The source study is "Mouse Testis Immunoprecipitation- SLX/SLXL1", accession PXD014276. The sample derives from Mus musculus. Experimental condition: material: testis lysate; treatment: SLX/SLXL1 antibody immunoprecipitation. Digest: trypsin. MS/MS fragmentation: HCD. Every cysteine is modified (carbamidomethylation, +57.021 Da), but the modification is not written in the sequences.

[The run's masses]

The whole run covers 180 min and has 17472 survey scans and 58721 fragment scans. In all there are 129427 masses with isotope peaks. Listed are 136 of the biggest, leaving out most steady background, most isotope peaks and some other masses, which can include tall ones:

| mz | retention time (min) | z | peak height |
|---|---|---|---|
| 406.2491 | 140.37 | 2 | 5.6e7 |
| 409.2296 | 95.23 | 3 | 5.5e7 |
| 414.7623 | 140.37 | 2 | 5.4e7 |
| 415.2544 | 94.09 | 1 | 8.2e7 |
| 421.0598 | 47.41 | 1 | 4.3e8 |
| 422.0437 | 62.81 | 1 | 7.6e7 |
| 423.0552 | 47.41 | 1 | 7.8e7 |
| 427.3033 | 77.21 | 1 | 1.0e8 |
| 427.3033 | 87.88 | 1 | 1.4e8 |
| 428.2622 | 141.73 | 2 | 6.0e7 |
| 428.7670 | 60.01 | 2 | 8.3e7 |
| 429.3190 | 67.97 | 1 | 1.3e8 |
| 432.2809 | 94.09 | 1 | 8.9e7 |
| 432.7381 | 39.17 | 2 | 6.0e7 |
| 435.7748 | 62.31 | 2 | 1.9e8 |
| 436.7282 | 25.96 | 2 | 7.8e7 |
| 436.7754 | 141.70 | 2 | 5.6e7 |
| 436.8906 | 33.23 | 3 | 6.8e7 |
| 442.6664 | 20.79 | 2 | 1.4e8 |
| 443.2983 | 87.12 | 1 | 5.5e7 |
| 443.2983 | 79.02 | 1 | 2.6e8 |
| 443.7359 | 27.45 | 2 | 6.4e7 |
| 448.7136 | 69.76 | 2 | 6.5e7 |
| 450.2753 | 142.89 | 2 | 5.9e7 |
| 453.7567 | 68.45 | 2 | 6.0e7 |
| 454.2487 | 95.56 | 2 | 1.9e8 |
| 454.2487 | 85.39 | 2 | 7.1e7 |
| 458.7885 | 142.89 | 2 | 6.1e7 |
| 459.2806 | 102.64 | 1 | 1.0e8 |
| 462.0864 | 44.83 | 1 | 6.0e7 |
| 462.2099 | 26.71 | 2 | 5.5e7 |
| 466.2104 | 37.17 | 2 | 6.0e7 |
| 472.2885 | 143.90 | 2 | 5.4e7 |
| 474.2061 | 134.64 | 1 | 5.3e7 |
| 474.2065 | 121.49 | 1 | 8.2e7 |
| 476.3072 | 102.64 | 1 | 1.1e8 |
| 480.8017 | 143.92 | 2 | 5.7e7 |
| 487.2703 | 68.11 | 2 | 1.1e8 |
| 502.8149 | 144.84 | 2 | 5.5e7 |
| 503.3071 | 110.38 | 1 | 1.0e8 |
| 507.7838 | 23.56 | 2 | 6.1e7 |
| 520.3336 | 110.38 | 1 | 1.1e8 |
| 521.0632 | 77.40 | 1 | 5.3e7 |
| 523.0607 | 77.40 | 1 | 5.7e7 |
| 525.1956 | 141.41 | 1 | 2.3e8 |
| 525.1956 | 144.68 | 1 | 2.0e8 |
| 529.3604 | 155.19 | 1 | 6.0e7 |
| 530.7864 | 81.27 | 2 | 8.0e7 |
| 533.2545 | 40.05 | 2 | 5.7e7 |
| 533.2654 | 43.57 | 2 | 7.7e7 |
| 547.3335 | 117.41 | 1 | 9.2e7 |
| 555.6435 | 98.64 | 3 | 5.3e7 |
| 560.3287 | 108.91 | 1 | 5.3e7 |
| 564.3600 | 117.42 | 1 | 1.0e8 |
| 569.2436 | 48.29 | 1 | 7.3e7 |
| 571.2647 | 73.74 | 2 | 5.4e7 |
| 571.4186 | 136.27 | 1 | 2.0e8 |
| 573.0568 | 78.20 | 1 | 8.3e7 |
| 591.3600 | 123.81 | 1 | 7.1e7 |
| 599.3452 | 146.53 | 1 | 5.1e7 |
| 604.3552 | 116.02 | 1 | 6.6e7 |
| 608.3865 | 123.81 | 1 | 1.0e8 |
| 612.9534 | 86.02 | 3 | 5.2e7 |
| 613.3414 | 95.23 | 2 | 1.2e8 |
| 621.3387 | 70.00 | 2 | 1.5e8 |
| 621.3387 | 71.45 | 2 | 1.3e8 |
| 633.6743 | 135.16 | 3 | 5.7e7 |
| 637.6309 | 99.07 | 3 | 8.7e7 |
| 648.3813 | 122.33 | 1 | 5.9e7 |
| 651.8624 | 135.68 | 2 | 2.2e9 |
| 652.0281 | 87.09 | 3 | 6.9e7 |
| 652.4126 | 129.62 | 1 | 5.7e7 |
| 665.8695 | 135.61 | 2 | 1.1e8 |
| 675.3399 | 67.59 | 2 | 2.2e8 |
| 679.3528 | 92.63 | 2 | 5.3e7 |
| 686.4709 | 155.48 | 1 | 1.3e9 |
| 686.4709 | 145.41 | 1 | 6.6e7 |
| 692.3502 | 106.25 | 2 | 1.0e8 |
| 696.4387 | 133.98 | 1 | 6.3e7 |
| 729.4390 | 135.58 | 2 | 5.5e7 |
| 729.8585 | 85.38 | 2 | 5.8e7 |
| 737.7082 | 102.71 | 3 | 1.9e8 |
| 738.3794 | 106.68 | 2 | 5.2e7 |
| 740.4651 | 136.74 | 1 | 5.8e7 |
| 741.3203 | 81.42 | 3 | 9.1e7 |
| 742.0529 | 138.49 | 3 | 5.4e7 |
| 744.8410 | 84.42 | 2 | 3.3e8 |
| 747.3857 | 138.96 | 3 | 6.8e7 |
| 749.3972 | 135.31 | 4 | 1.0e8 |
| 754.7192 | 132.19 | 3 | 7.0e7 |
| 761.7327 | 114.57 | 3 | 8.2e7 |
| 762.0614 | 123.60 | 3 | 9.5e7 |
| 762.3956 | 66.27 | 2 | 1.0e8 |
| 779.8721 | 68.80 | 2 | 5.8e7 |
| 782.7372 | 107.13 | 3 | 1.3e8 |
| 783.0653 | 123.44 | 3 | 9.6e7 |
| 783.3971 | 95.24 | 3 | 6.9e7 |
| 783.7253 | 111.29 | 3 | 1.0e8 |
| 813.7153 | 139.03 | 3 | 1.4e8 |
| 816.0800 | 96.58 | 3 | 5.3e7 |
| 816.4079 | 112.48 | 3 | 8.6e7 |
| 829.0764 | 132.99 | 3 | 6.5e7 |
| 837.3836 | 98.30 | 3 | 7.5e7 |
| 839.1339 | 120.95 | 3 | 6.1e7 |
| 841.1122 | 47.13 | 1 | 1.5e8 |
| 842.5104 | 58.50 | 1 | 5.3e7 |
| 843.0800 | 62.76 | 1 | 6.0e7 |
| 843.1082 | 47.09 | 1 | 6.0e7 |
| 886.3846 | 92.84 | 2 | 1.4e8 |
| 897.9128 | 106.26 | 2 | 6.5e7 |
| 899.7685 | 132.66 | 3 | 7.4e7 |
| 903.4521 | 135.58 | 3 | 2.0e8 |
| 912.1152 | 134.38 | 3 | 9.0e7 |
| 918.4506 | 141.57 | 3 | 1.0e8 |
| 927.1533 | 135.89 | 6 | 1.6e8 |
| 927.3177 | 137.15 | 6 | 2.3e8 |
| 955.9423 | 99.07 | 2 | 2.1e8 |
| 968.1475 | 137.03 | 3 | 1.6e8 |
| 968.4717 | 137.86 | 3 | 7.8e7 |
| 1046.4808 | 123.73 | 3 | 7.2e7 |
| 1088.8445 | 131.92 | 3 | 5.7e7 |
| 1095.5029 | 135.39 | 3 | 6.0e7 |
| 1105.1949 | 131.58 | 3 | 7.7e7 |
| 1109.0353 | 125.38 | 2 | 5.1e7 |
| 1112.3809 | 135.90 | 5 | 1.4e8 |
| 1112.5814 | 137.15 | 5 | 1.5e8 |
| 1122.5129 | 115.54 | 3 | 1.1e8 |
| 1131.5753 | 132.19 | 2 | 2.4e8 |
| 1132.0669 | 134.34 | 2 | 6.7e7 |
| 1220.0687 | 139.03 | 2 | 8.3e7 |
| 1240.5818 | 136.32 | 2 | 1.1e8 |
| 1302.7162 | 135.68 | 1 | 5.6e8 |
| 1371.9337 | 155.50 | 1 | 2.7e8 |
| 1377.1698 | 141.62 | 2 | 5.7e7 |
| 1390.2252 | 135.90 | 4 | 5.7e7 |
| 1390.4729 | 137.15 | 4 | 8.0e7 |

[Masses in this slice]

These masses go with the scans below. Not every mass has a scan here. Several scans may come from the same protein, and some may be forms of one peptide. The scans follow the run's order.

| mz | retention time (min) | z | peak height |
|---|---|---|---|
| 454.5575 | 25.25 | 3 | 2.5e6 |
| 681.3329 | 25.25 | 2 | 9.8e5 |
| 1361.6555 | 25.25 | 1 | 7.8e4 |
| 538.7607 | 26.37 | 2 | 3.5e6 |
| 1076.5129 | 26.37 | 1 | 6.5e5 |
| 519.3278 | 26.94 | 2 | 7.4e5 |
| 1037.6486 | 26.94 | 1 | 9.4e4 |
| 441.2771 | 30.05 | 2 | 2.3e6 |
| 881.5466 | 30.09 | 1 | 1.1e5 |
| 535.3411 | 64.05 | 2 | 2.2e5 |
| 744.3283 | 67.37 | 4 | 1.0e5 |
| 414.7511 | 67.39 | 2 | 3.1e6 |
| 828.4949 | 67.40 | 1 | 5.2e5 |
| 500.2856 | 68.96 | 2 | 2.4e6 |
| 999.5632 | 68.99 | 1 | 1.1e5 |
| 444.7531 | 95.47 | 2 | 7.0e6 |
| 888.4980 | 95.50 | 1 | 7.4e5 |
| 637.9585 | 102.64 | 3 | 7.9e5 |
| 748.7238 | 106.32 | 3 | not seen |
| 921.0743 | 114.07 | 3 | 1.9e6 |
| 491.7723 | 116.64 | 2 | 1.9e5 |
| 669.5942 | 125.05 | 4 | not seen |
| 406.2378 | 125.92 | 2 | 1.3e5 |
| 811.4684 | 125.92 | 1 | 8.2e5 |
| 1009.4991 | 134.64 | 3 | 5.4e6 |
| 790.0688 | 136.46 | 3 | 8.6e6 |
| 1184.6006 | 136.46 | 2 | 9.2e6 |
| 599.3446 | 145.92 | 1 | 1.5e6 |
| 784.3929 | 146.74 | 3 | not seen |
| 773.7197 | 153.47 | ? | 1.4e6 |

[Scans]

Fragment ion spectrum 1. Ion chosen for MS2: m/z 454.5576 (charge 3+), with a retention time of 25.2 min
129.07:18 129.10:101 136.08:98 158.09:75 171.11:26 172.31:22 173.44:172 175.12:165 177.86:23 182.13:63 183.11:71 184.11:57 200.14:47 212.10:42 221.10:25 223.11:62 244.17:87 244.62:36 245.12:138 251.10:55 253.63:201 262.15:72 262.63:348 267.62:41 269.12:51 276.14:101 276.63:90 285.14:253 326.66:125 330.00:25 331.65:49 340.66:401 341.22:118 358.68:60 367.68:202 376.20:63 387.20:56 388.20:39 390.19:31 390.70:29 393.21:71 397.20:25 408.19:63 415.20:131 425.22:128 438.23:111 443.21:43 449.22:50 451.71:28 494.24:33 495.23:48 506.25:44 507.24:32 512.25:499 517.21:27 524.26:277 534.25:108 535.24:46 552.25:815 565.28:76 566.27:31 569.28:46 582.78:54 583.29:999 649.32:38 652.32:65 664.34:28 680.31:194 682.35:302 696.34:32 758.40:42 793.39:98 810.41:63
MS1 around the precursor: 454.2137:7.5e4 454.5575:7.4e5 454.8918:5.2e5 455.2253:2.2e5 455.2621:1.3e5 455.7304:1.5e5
Marked peaks:
* 583.29 = y5
* 552.25 = b4
* 512.25 = y4
* 340.66 = b5++
* 682.35 = y6
* 524.26 = a4
* 680.31 = b5
* 175.12 = y1
* 245.12 = y2-NH3
* 415.20 = b3
* 425.22 = y3
* 534.25 = b4-H2O
* 136.08 = imm. Y
* 793.39 = y7-NH3
* 276.63 = b4++
* 565.28 = y5-H2O
* 158.09 = y1-NH3
* 262.15 = y2
* 652.32 = a5
* 408.19 = y3-NH3
* 810.41 = y7
* 223.11 = internal SY-CO
* 387.20 = a3
* 251.10 = internal SY
* 269.12 = b2-NH3
* 331.65 = b5-H2O++
* 495.23 = y4-NH3
* 267.62 = b4-H2O++
* 494.24 = y4-H2O
* 390.19 = b6++
* 664.34 = y6-H2O
* 171.11 = internal VA
* 397.20 = y7-NH3++
Suggested sequence: EREHQVASYSR, very strong, 99%
Protein: X-linked retinitis pigmentosa GTPase regulator-interacting protein 1 (Rpgrip1, Q9EPQ2)

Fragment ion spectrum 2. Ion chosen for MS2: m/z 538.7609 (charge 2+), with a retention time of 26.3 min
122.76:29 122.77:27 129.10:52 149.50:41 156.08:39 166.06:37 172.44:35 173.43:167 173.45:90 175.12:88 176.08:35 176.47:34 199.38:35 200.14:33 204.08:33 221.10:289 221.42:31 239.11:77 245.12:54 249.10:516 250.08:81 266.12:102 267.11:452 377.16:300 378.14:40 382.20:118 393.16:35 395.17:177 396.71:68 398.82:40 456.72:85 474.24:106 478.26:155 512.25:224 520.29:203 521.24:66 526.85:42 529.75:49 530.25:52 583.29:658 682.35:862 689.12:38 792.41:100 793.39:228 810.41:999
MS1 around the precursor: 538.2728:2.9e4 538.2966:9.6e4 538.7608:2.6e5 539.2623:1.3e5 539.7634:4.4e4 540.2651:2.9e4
Against scan 1, this peptide measures about 285.14 Da lighter. Recurring here: scan 1's y1, y4, y5, y6 and y7. Moved by the same mass: that scan's b4 to 267.11 (b2 here), b5 to 395.17 (b3 here).
Marked peaks:
* 810.41 = y7
* 682.35 = y6
* 583.29 = y5
* 249.10 = b2-H2O
* 267.11 = b2
* 377.16 = b3-H2O
* 793.39 = y7-NH3
* 512.25 = y4
* 395.17 = b3
* 474.24 = y8++
* 266.12 = internal HQ
* 792.41 = y7-H2O
* 175.12 = y1
* 239.11 = a2
* 396.71 = y7-H2O++
* 245.12 = y2-NH3
* 530.25 = parent-H2O++ iso1
* 529.75 = parent-H2O++
* 378.14 = b3-NH3
Suggested sequence: EHQVASYSR, very strong, 99%
Protein: X-linked retinitis pigmentosa GTPase regulator-interacting protein 1 (Rpgrip1, Q9EPQ2)

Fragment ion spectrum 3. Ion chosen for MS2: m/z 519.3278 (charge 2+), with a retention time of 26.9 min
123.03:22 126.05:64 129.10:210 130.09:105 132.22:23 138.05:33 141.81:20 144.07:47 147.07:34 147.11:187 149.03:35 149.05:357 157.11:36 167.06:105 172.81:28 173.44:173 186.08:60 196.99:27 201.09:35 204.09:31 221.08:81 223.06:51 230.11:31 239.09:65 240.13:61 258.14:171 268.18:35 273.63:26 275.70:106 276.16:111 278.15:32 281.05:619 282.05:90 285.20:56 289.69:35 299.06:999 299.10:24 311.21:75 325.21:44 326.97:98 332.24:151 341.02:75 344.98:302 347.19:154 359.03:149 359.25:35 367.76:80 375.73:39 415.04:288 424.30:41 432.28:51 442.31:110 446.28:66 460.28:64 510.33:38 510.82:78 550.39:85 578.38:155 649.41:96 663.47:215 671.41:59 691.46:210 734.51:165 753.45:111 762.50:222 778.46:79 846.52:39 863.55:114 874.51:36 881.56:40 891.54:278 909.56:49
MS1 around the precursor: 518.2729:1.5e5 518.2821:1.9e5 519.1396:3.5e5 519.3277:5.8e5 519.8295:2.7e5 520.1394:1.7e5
Marked peaks:
* 891.54 = b8
* 762.50 = b7
* 663.47 = a6
* 129.10 = y1-H2O
* 691.46 = b6
* 147.11 = y1
* 258.14 = y2-H2O
* 734.51 = a7
* 578.38 = b5
* 347.19 = y3
* 863.55 = a8
* 753.45 = y7
* 276.16 = y2
* 130.09 = y1-NH3
* 550.39 = a5
* 510.82 = parent-NH3++
* 446.28 = b8++
* 460.28 = y4
* 285.20 = b2
* 510.33 = parent-H2O++
* 874.51 = b8-NH3
* 268.18 = b2-NH3
* 289.69 = b5++
Suggested sequence: RKPPVIAEK, very strong, 99%
Protein: X-linked retinitis pigmentosa GTPase regulator-interacting protein 1 (Rpgrip1, Q9EPQ2)

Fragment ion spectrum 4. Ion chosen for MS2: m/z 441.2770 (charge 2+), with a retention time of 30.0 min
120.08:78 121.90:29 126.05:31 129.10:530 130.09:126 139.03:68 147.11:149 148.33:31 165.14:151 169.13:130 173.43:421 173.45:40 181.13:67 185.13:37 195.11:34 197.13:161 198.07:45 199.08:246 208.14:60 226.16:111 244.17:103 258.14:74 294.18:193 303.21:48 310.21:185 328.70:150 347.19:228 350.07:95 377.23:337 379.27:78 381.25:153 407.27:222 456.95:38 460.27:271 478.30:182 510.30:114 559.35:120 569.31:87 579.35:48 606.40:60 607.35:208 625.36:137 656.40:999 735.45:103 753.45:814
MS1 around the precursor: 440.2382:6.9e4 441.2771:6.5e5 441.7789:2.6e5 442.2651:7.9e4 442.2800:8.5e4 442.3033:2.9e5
Against scan 3, the neutral mass is about 156.10 Da lighter. Shared peaks include scan 3's y1, y3, y4 and y7. Shifted by that mass: scan 3's b7 to 606.40 (b6 here), b8 to 735.45 (b7 here).
Marked peaks:
* 656.40 = y6
* 753.45 = y7
* 129.10 = y1-H2O
* 377.23 = y7++
* 460.27 = y4
* 347.19 = y3
* 407.27 = internal PPVI
* 607.35 = internal PPVIAE
* 294.18 = internal PPV
* 310.21 = internal PVI
* 478.30 = internal PPVIA
* 197.13 = internal PV
* 381.25 = internal PVIA
* 328.70 = y6++
* 147.11 = y1
* 169.13 = internal PV-CO
* 130.09 = y1-NH3
* 559.35 = y5
* 510.30 = internal PVIAE
* 226.16 = b2
* 735.45 = b7
* 258.14 = y2-H2O
* 208.14 = b2-H2O
* 606.40 = b6
* 185.13 = internal IA
* 195.11 = internal PP
Suggested sequence: KPPVIAEK, very strong, 99%
Protein: X-linked retinitis pigmentosa GTPase regulator-interacting protein 1 (Rpgrip1, Q9EPQ2)

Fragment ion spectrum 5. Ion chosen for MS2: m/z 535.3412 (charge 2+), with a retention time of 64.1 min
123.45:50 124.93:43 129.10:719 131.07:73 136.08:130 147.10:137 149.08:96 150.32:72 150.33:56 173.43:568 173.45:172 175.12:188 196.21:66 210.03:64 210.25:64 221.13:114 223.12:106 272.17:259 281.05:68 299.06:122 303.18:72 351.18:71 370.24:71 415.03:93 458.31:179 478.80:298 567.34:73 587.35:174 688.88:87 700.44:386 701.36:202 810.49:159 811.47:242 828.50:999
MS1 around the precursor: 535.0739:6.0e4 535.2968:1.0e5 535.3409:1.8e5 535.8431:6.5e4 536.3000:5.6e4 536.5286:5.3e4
Marked peaks:
* 828.50 = y7
* 700.44 = y6
* 478.80 = y8++
* 811.47 = y7-NH3
* 175.12 = y1
* 458.31 = y4
* 587.35 = y5
* 810.49 = y7-H2O
* 370.24 = b3
Suggested sequence: IKQLEGILR, very strong, 99%
Protein: X-linked retinitis pigmentosa GTPase regulator-interacting protein 1 (Rpgrip1, Q9EPQ2)

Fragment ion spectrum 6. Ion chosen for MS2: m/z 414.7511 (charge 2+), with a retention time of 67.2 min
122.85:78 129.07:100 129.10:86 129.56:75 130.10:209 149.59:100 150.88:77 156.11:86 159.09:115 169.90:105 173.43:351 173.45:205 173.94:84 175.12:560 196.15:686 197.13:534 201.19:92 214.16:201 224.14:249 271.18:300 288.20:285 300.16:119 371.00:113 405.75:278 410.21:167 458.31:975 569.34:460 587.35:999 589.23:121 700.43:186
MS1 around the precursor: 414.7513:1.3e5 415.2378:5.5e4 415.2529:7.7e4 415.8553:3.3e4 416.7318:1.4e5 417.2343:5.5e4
Compared with scan 5, this peptide measures about 241.18 Da lighter. The peaks in common include scan 5's y1, y4, y5 and y6.
Marked peaks:
* 587.35 = y5
* 458.31 = y4
* 175.12 = y1
* 569.34 = y5-H2O
* 271.18 = y2-NH3
* 288.20 = y2
* 405.75 = parent-H2O++
* 224.14 = b2-H2O
* 214.16 = a2
* 700.43 = y6
* 410.21 = b4-H2O
* 300.16 = internal LEG
Suggested sequence: QLEGILR, very strong, 99%
Protein: X-linked retinitis pigmentosa GTPase regulator-interacting protein 1 (Rpgrip1, Q9EPQ2) (or a close relative)

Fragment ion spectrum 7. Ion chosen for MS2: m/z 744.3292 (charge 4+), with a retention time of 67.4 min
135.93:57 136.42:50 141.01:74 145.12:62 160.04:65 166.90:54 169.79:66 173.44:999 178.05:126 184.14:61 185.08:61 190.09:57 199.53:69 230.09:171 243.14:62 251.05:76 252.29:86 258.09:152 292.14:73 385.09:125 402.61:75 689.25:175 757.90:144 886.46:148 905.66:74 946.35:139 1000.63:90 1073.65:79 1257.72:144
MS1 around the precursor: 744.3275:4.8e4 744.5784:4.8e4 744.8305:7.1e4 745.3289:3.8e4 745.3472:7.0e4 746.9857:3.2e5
Marked peaks:
* 689.25 = b5
* 886.46 = y15++
* 1257.72 = y11
* 757.90 = y13++
* 946.35 = b7
* 1000.63 = y9
Suggested sequence: DRCPCPCPCPCPCPCPVIRPPPPK, weak, 60%; something unlisted, weak, 40%
Protein: Glyceraldehyde-3-phosphate dehydrogenase, testis-specific (Gapdhs, Q64467), if the peptide is right

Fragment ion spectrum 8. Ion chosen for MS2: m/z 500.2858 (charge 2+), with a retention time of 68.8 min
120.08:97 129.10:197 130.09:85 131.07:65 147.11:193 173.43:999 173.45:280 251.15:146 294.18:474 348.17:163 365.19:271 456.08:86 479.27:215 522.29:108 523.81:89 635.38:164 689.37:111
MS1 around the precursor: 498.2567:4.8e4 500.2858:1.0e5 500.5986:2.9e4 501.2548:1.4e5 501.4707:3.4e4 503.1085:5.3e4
Marked peaks:
* 294.18 = y2
* 365.19 = b3
* 129.10 = y1-H2O
* 147.11 = y1
* 635.38 = y5
* 348.17 = b3-NH3
* 251.15 = internal HL
* 689.37 = b6-NH3
* 522.29 = y4
* 120.08 = imm. F
* 130.09 = y1-NH3
Suggested sequence: LNHLLDFK, very strong, 99%
Protein: X-linked retinitis pigmentosa GTPase regulator-interacting protein 1 (Rpgrip1, Q9EPQ2)

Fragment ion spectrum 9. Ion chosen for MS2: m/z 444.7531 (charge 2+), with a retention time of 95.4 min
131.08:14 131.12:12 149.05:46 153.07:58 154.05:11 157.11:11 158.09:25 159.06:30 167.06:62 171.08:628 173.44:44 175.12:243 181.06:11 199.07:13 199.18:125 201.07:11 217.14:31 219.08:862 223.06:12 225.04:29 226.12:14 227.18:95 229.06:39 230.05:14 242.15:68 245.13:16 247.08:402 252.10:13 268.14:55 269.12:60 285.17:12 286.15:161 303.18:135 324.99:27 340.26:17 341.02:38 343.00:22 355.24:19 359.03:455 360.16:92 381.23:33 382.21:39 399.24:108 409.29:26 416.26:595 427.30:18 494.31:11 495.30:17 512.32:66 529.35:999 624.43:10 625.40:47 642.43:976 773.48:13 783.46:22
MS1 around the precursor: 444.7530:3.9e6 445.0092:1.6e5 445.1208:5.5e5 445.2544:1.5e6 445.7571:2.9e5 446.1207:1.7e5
Marked peaks:
* 529.35 = y4
* 642.43 = y5
* 219.08 = a2
* 416.26 = y3
* 247.08 = b2
* 175.12 = y1
* 286.15 = y2-NH3
* 303.18 = y2
* 199.18 = internal LL-CO
* 399.24 = y3-NH3
* 227.18 = internal LL
* 360.16 = b3
* 242.15 = internal LQ
* 512.32 = y4-NH3
* 625.40 = y5-NH3
* 229.06 = b2-H2O
* 217.14 = internal ML-CO
* 158.09 = y1-NH3
* 355.24 = internal LLQ
* 340.26 = internal LLL
* 245.13 = internal ML
* 773.48 = y6
* 285.17 = y2-H2O
* 157.11 = y1-H2O
Suggested sequence: DMLLLQR, very strong, 99%
Protein: X-linked retinitis pigmentosa GTPase regulator-interacting protein 1 (Rpgrip1, Q9EPQ2)

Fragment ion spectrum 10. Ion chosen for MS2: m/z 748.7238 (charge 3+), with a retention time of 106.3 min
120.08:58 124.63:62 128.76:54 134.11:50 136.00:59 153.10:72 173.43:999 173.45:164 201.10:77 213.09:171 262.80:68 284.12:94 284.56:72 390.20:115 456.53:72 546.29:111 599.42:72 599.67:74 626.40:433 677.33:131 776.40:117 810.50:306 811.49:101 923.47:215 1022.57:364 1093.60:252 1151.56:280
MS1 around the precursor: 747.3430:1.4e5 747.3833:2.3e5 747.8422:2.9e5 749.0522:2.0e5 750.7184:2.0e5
Marked peaks:
* 626.40 = b6
* 1022.57 = b10
* 1151.56 = y10
* 1093.60 = b11
* 923.47 = y8
* 213.09 = internal PD
* 677.33 = y6
* 776.40 = y7
* 390.20 = y3
* 546.29 = y5
* 284.12 = internal PDA
* 120.08 = b2-NH3++
Suggested sequence: RVVVTAPSPDAPMFVMGVNEK, strong, 90%
Protein: Glyceraldehyde-3-phosphate dehydrogenase, testis-specific (Gapdhs, Q64467)

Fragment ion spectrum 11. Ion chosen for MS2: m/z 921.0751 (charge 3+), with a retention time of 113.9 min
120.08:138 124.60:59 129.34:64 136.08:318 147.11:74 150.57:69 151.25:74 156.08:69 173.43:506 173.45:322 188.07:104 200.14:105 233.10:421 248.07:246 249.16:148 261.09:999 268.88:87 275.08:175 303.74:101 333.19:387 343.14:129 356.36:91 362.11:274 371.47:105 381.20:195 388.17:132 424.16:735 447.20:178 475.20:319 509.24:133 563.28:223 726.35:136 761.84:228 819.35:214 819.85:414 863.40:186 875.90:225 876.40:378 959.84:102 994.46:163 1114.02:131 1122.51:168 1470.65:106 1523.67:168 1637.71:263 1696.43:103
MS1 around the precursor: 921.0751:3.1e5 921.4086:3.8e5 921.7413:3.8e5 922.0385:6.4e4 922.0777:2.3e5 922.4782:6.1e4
Marked peaks:
* 261.09 = b2
* 424.16 = b3
* 233.10 = a2
* 819.85 = y13++ iso1
* 333.19 = y2
* 876.40 = y14++ iso1
* 475.20 = internal LSCN
* 136.08 = imm. Y
* 362.11 = internal SCN
* 1637.71 = y13
* 248.07 = internal SC
* 761.84 = y12++
* 875.90 = y14++
* 563.28 = y4
* 819.35 = y13++
* 863.40 = y6
* 275.08 = internal CN
* 1122.51 = y8
* 994.46 = y7
* 726.35 = y5
* 388.17 = internal CNI
* 147.11 = y1
Suggested sequence: MEYLSCNILN[+0.9840]GNTQQMHYTEWK, moderate, 75%; MEYLSCNILNGN[+0.9840]TQQMHYTEWK, very weak, 10%; something unlisted, very weak, 15%
Protein: X-linked retinitis pigmentosa GTPase regulator-interacting protein 1 (Rpgrip1, Q9EPQ2)

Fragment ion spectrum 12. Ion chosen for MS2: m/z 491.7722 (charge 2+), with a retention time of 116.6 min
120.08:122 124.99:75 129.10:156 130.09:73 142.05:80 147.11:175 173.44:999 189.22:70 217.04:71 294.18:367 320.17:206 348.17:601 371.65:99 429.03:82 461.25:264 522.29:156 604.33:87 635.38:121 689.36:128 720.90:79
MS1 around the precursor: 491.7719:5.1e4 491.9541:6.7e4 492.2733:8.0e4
Against scan 8, the neutral mass is about 17.03 Da lighter. Shared peaks include that scan's y1, y2, y4 and y5. Moved by the same mass: scan 8's b3 to 348.17.
Marked peaks:
* 348.17 = b3
* 294.18 = y2
* 461.25 = b4
* 320.17 = a3
* 147.11 = y1
* 129.10 = y1-H2O
* 522.29 = y4
* 689.36 = b6
* 120.08 = imm. F
* 635.38 = y5
* 130.09 = y1-NH3
Suggested sequence: LN[-17.0265]HLLDFK, moderate, 70%; something unlisted, very weak, 30%
Protein: X-linked retinitis pigmentosa GTPase regulator-interacting protein 1 (Rpgrip1, Q9EPQ2), if the peptide is right

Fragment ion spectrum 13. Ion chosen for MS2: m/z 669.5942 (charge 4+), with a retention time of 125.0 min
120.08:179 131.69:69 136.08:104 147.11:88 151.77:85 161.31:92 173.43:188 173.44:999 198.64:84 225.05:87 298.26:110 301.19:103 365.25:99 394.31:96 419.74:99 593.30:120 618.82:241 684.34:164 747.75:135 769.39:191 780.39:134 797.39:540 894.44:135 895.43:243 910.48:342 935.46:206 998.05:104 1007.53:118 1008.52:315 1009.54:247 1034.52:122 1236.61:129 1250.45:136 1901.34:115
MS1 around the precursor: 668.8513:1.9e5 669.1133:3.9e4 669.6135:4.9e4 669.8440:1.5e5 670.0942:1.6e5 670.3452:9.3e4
Marked peaks:
* 797.39 = b7
* 910.48 = b8
* 1009.54 = b9
* 618.82 = y11++
* 935.46 = y8
* 769.39 = y14++
* 120.08 = imm. F
* 684.34 = y12++
* 780.39 = y7-H2O
* 1236.61 = y11
* 1034.52 = y9
* 593.30 = b5
* 136.08 = imm. Y
* 147.11 = y1
Suggested sequence: VIHENFGIVEGLMTTVHSYTATQK, strong, 90%
Protein: Glyceraldehyde-3-phosphate dehydrogenase, testis-specific (Gapdhs, Q64467)

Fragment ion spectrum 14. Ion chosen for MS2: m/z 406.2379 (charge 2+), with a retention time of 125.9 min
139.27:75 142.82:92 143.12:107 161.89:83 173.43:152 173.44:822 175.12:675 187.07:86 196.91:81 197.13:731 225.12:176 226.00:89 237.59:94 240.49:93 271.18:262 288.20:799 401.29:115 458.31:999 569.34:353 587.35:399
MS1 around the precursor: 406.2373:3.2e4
Against scan 6, this peptide measures about 17.03 Da lighter. Recurring here: scan 6's y1, y2, y4 and y5.
Marked peaks:
* 458.31 = y4
* 288.20 = y2
* 197.13 = a2
* 175.12 = y1
* 587.35 = y5
* 569.34 = y5-H2O
* 271.18 = y2-NH3
* 225.12 = b2
* 401.29 = y3
* 187.07 = internal EG
Suggested sequence: [-17.0265]-QLEGILR, very strong, 99%
Protein: X-linked retinitis pigmentosa GTPase regulator-interacting protein 1 (Rpgrip1, Q9EPQ2) (or a close relative)

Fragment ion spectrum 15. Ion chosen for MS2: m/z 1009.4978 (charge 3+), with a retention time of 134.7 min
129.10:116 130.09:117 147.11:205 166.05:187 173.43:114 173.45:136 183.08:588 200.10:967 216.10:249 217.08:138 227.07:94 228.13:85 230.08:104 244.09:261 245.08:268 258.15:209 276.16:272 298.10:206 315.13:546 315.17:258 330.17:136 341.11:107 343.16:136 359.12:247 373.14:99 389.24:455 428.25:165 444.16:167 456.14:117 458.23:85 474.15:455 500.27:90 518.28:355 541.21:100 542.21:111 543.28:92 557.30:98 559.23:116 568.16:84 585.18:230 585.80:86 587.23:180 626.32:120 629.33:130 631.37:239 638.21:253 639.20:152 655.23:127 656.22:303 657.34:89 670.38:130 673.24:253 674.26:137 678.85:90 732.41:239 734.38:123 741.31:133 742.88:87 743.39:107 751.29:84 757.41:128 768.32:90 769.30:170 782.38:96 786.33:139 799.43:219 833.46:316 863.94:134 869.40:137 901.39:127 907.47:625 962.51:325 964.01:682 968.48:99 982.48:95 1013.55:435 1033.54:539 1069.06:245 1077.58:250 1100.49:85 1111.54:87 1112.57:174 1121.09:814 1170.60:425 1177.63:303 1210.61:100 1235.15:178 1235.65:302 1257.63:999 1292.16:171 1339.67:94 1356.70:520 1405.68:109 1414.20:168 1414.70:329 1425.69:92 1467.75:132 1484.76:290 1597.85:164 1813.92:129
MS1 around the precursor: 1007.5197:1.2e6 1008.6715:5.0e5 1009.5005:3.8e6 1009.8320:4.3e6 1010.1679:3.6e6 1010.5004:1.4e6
Marked peaks:
* 1257.63 = y11
* 200.10 = b2
* 1121.09 = y20++
* 964.01 = y17++
* 907.47 = y16++
* 183.08 = b2-NH3
* 315.13 = b3
* 1033.54 = y9
* 1356.70 = y12
* 389.24 = y3
* 474.15 = internal DEND
* 1013.55 = y18++
* 1170.60 = y10
* 518.28 = y4
* 1414.70 = y25++ iso1
* 962.51 = y8
* 833.46 = y7
* 656.22 = b6-NH3
* 1177.63 = y21++
* 1235.65 = y22++ iso1
* 1484.76 = y13
* 276.16 = y2
* 245.08 = internal DE
* 244.09 = internal QD
* 315.17 = internal SQV
* 673.24 = b6
* 1077.58 = y19++
* 216.10 = internal SQ
* 359.12 = internal DEN
* 1069.06 = y19-NH3++
* 631.37 = y5
* 732.41 = y6
* 799.43 = y14++
* 258.15 = y2-H2O
* 298.10 = b3-NH3
* 147.11 = y1
* 1235.15 = y22++
* 1112.57 = y20-NH3++
* 1292.16 = y23++
* 769.30 = b7-NH3
* 1414.20 = y25++
* 428.25 = internal LSQV
* 1597.85 = y14
* 786.33 = b7
* 217.08 = internal SE
* 343.16 = internal NDL
* 330.17 = internal LSE
* 863.94 = y15++
* 1813.92 = y16
* 655.23 = b6-H2O
* 130.09 = y1-NH3
* 129.10 = y1-H2O
* 1405.68 = y25-NH3++
* 341.11 = internal DEN-H2O
* 230.08 = internal ND
* 373.14 = internal QDE
* 227.07 = internal DE-H2O
* 1339.67 = y12-NH3
* 678.85 = y12++
* 768.32 = b7-H2O
* 500.27 = y4-H2O
* 742.88 = y13++
* 585.80 = y10++
* 228.13 = internal QV
* 1100.49 = b10
* 458.23 = internal SELQ
Suggested sequence: AQDENDLSQVLSELQVSHAETTLELEK, very strong, 99%
Protein: X-linked retinitis pigmentosa GTPase regulator-interacting protein 1 (Rpgrip1, Q9EPQ2)

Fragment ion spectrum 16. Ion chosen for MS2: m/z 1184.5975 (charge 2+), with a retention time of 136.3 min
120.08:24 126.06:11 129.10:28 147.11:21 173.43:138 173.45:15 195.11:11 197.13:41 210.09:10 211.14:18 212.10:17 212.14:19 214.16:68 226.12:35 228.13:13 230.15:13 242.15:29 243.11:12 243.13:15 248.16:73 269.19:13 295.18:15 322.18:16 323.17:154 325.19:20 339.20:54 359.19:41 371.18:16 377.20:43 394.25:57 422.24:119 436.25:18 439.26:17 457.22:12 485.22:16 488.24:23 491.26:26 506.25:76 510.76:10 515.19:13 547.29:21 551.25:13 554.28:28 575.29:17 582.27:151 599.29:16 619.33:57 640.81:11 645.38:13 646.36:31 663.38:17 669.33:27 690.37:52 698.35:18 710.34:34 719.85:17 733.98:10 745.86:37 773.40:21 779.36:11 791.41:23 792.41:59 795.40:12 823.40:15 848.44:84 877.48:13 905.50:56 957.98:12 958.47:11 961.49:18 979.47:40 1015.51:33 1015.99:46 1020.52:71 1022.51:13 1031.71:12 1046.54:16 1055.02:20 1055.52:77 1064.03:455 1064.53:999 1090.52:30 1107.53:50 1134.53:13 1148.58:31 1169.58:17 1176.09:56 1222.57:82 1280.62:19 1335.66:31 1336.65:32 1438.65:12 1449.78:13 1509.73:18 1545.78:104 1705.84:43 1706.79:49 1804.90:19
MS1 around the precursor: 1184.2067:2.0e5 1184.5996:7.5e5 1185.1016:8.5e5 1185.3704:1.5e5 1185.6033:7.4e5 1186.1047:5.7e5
Marked peaks:
* 1064.53 = y19++ iso1
* 1064.03 = y19++
* 323.17 = internal PPQ
* 582.27 = internal PPQVC
* 422.24 = internal PPQV
* 1545.78 = y14
* 848.44 = y8
* 1222.57 = y11
* 1055.52 = y19-NH3++
* 506.25 = y4
* 248.16 = y2
* 214.16 = a2
* 619.33 = y5
* 1176.09 = parent-NH3++
* 339.20 = b3
* 690.37 = y6
* 1107.53 = y10
* 377.20 = y3
* 1705.84 = y15
* 359.19 = y3-H2O
* 979.47 = y9
* 226.12 = internal PQ
* 1015.51 = y18++
* 646.36 = b6-NH3
* 1335.66 = y12
* 1090.52 = y10-NH3
* 242.15 = b2
* 129.10 = y1-H2O
* 554.28 = y10++
* 488.24 = y4-H2O
* 791.41 = y7
* 547.29 = b5-NH3
* 147.11 = y1
* 773.40 = y14++
* 1055.02 = y19-H2O++
* 325.19 = internal PQV
* 1804.90 = y16
* 698.35 = internal PLLDQM
* 211.14 = internal LP
* 436.25 = b4
* 663.38 = b6
* 322.18 = b3-NH3
* 485.22 = internal PQVC
* 243.13 = internal LE
* 823.40 = b7
* 645.38 = b6-H2O
* 228.13 = internal QV
* 230.15 = y2-H2O
* 957.98 = y17-H2O++
* 195.11 = internal PP
* 958.47 = y17-NH3++
Suggested sequence: QLPPQVCPLLDQMGTALEETK, very strong, 99%
Protein: X-linked retinitis pigmentosa GTPase regulator-interacting protein 1 (Rpgrip1, Q9EPQ2)

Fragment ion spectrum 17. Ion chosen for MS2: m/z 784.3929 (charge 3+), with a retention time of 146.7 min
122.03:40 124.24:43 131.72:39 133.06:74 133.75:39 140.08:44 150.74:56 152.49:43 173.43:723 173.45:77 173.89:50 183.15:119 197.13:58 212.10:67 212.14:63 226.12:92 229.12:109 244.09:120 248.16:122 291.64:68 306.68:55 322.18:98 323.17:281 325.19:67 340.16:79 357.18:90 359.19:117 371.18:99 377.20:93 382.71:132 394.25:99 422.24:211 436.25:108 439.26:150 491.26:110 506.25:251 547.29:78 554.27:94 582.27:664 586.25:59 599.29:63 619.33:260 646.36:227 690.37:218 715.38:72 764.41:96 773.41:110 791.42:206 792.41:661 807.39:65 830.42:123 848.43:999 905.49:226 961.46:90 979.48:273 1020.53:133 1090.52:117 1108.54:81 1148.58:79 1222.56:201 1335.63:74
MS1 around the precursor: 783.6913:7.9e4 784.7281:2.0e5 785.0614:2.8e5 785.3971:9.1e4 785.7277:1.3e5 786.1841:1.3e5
Relative to scan 16, this peptide measures about 17.02 Da lighter. The peaks in common include scan 16's y5, y6, y7, y8, y9, y10++, y11 and y14++. Shifted by that mass: that scan's b3 to 322.18, b6 to 646.36.
Marked peaks:
* 848.43 = y8
* 582.27 = internal PPQVC
* 323.17 = internal PPQ
* 979.48 = y9
* 619.33 = y5
* 506.25 = y4
* 646.36 = b6
* 690.37 = y6
* 422.24 = internal PPQV
* 791.42 = y7
* 1222.56 = y11
* 830.42 = y8-H2O
* 248.16 = y2
* 244.09 = internal DQ
* 1090.52 = y10-NH3
* 359.19 = y3-H2O
* 773.41 = y14++
* 229.12 = internal LD
* 436.25 = internal LPPQ
* 371.18 = internal CPL
* 322.18 = b3
* 554.27 = y10++
* 377.20 = y3
* 226.12 = internal PQ
* 357.18 = internal LDQ
* 961.46 = y9-H2O
* 547.29 = b5
* 1335.63 = y12
* 325.19 = internal PQV
* 197.13 = a2
Suggested sequence: [-17.0265]-QLPPQVCPLLDQMGTALEETK, very strong, 99%
Protein: X-linked retinitis pigmentosa GTPase regulator-interacting protein 1 (Rpgrip1, Q9EPQ2)

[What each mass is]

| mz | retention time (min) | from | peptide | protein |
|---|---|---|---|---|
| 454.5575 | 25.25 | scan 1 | EREHQVASYSR | Rpgrip1 |
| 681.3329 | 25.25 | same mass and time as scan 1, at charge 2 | EREHQVASYSR | Rpgrip1 |
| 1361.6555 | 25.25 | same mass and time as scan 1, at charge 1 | EREHQVASYSR | Rpgrip1 |
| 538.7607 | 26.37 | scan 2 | EHQVASYSR | Rpgrip1 |
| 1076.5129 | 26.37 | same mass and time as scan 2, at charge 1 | EHQVASYSR | Rpgrip1 |
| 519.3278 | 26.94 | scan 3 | RKPPVIAEK | Rpgrip1 |
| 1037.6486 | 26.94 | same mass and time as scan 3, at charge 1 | RKPPVIAEK | Rpgrip1 |
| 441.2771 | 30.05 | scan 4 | KPPVIAEK | Rpgrip1 |
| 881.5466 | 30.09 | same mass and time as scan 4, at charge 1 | KPPVIAEK | Rpgrip1 |
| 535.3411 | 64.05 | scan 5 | IKQLEGILR | Rpgrip1 |
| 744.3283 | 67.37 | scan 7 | DRCPCPCPCPCPCPCPVIRPPPPK (uncertain) | Gapdhs, if the peptide is right |
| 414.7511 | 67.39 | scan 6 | QLEGILR | Rpgrip1 (or a close relative) |
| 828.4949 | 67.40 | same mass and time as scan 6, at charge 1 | QLEGILR | Rpgrip1 (or a close relative) |
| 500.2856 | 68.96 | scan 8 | LNHLLDFK | Rpgrip1 |
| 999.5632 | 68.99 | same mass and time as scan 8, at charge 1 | LNHLLDFK | Rpgrip1 |
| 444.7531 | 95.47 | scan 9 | DMLLLQR | Rpgrip1 |
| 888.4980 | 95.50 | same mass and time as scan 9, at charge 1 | DMLLLQR | Rpgrip1 |
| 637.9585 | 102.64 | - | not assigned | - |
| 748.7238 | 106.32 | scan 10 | RVVVTAPSPDAPMFVMGVNEK | Gapdhs |
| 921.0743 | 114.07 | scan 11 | MEYLSCNILN[+0.9840]GNTQQMHYTEWK (uncertain) | Rpgrip1 |
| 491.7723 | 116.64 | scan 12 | LN[-17.0265]HLLDFK (uncertain) | Rpgrip1, if the peptide is right |
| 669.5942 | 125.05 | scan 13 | VIHENFGIVEGLMTTVHSYTATQK | Gapdhs |
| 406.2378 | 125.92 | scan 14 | [-17.0265]-QLEGILR | Rpgrip1 (or a close relative) |
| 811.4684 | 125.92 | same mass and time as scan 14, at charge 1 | [-17.0265]-QLEGILR | Rpgrip1 (or a close relative) |
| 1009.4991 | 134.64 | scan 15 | AQDENDLSQVLSELQVSHAETTLELEK | Rpgrip1 |
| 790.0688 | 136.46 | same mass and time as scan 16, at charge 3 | QLPPQVCPLLDQMGTALEETK | Rpgrip1 |
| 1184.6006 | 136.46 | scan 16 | QLPPQVCPLLDQMGTALEETK | Rpgrip1 |
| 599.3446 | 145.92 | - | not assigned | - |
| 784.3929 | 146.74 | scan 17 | [-17.0265]-QLPPQVCPLLDQMGTALEETK | Rpgrip1 |
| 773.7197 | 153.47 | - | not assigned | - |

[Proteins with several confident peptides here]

- Scans 1, 2, 3, 4, 5, 6, 8, 9, 11, 14, 15, 16 and 17: 11 peptides of X-linked retinitis pigmentosa GTPase regulator-interacting protein 1 (Rpgrip1, Q9EPQ2). These scans cover residues 370-390, 459-485, 488-494, 525-532, 536-544, 1025-1033, 1035-1045 and 1060-1081 of its 1331 residues. 1 of the peptides could also come from a close relative. Scan 12 may belong here too.
- Scans 10 and 13: 2 peptides of Glyceraldehyde-3-phosphate dehydrogenase, testis-specific (Gapdhs, Q64467). These scans cover residues 221-241 and 267-290 of its 440 residues. Scan 7 may belong here too.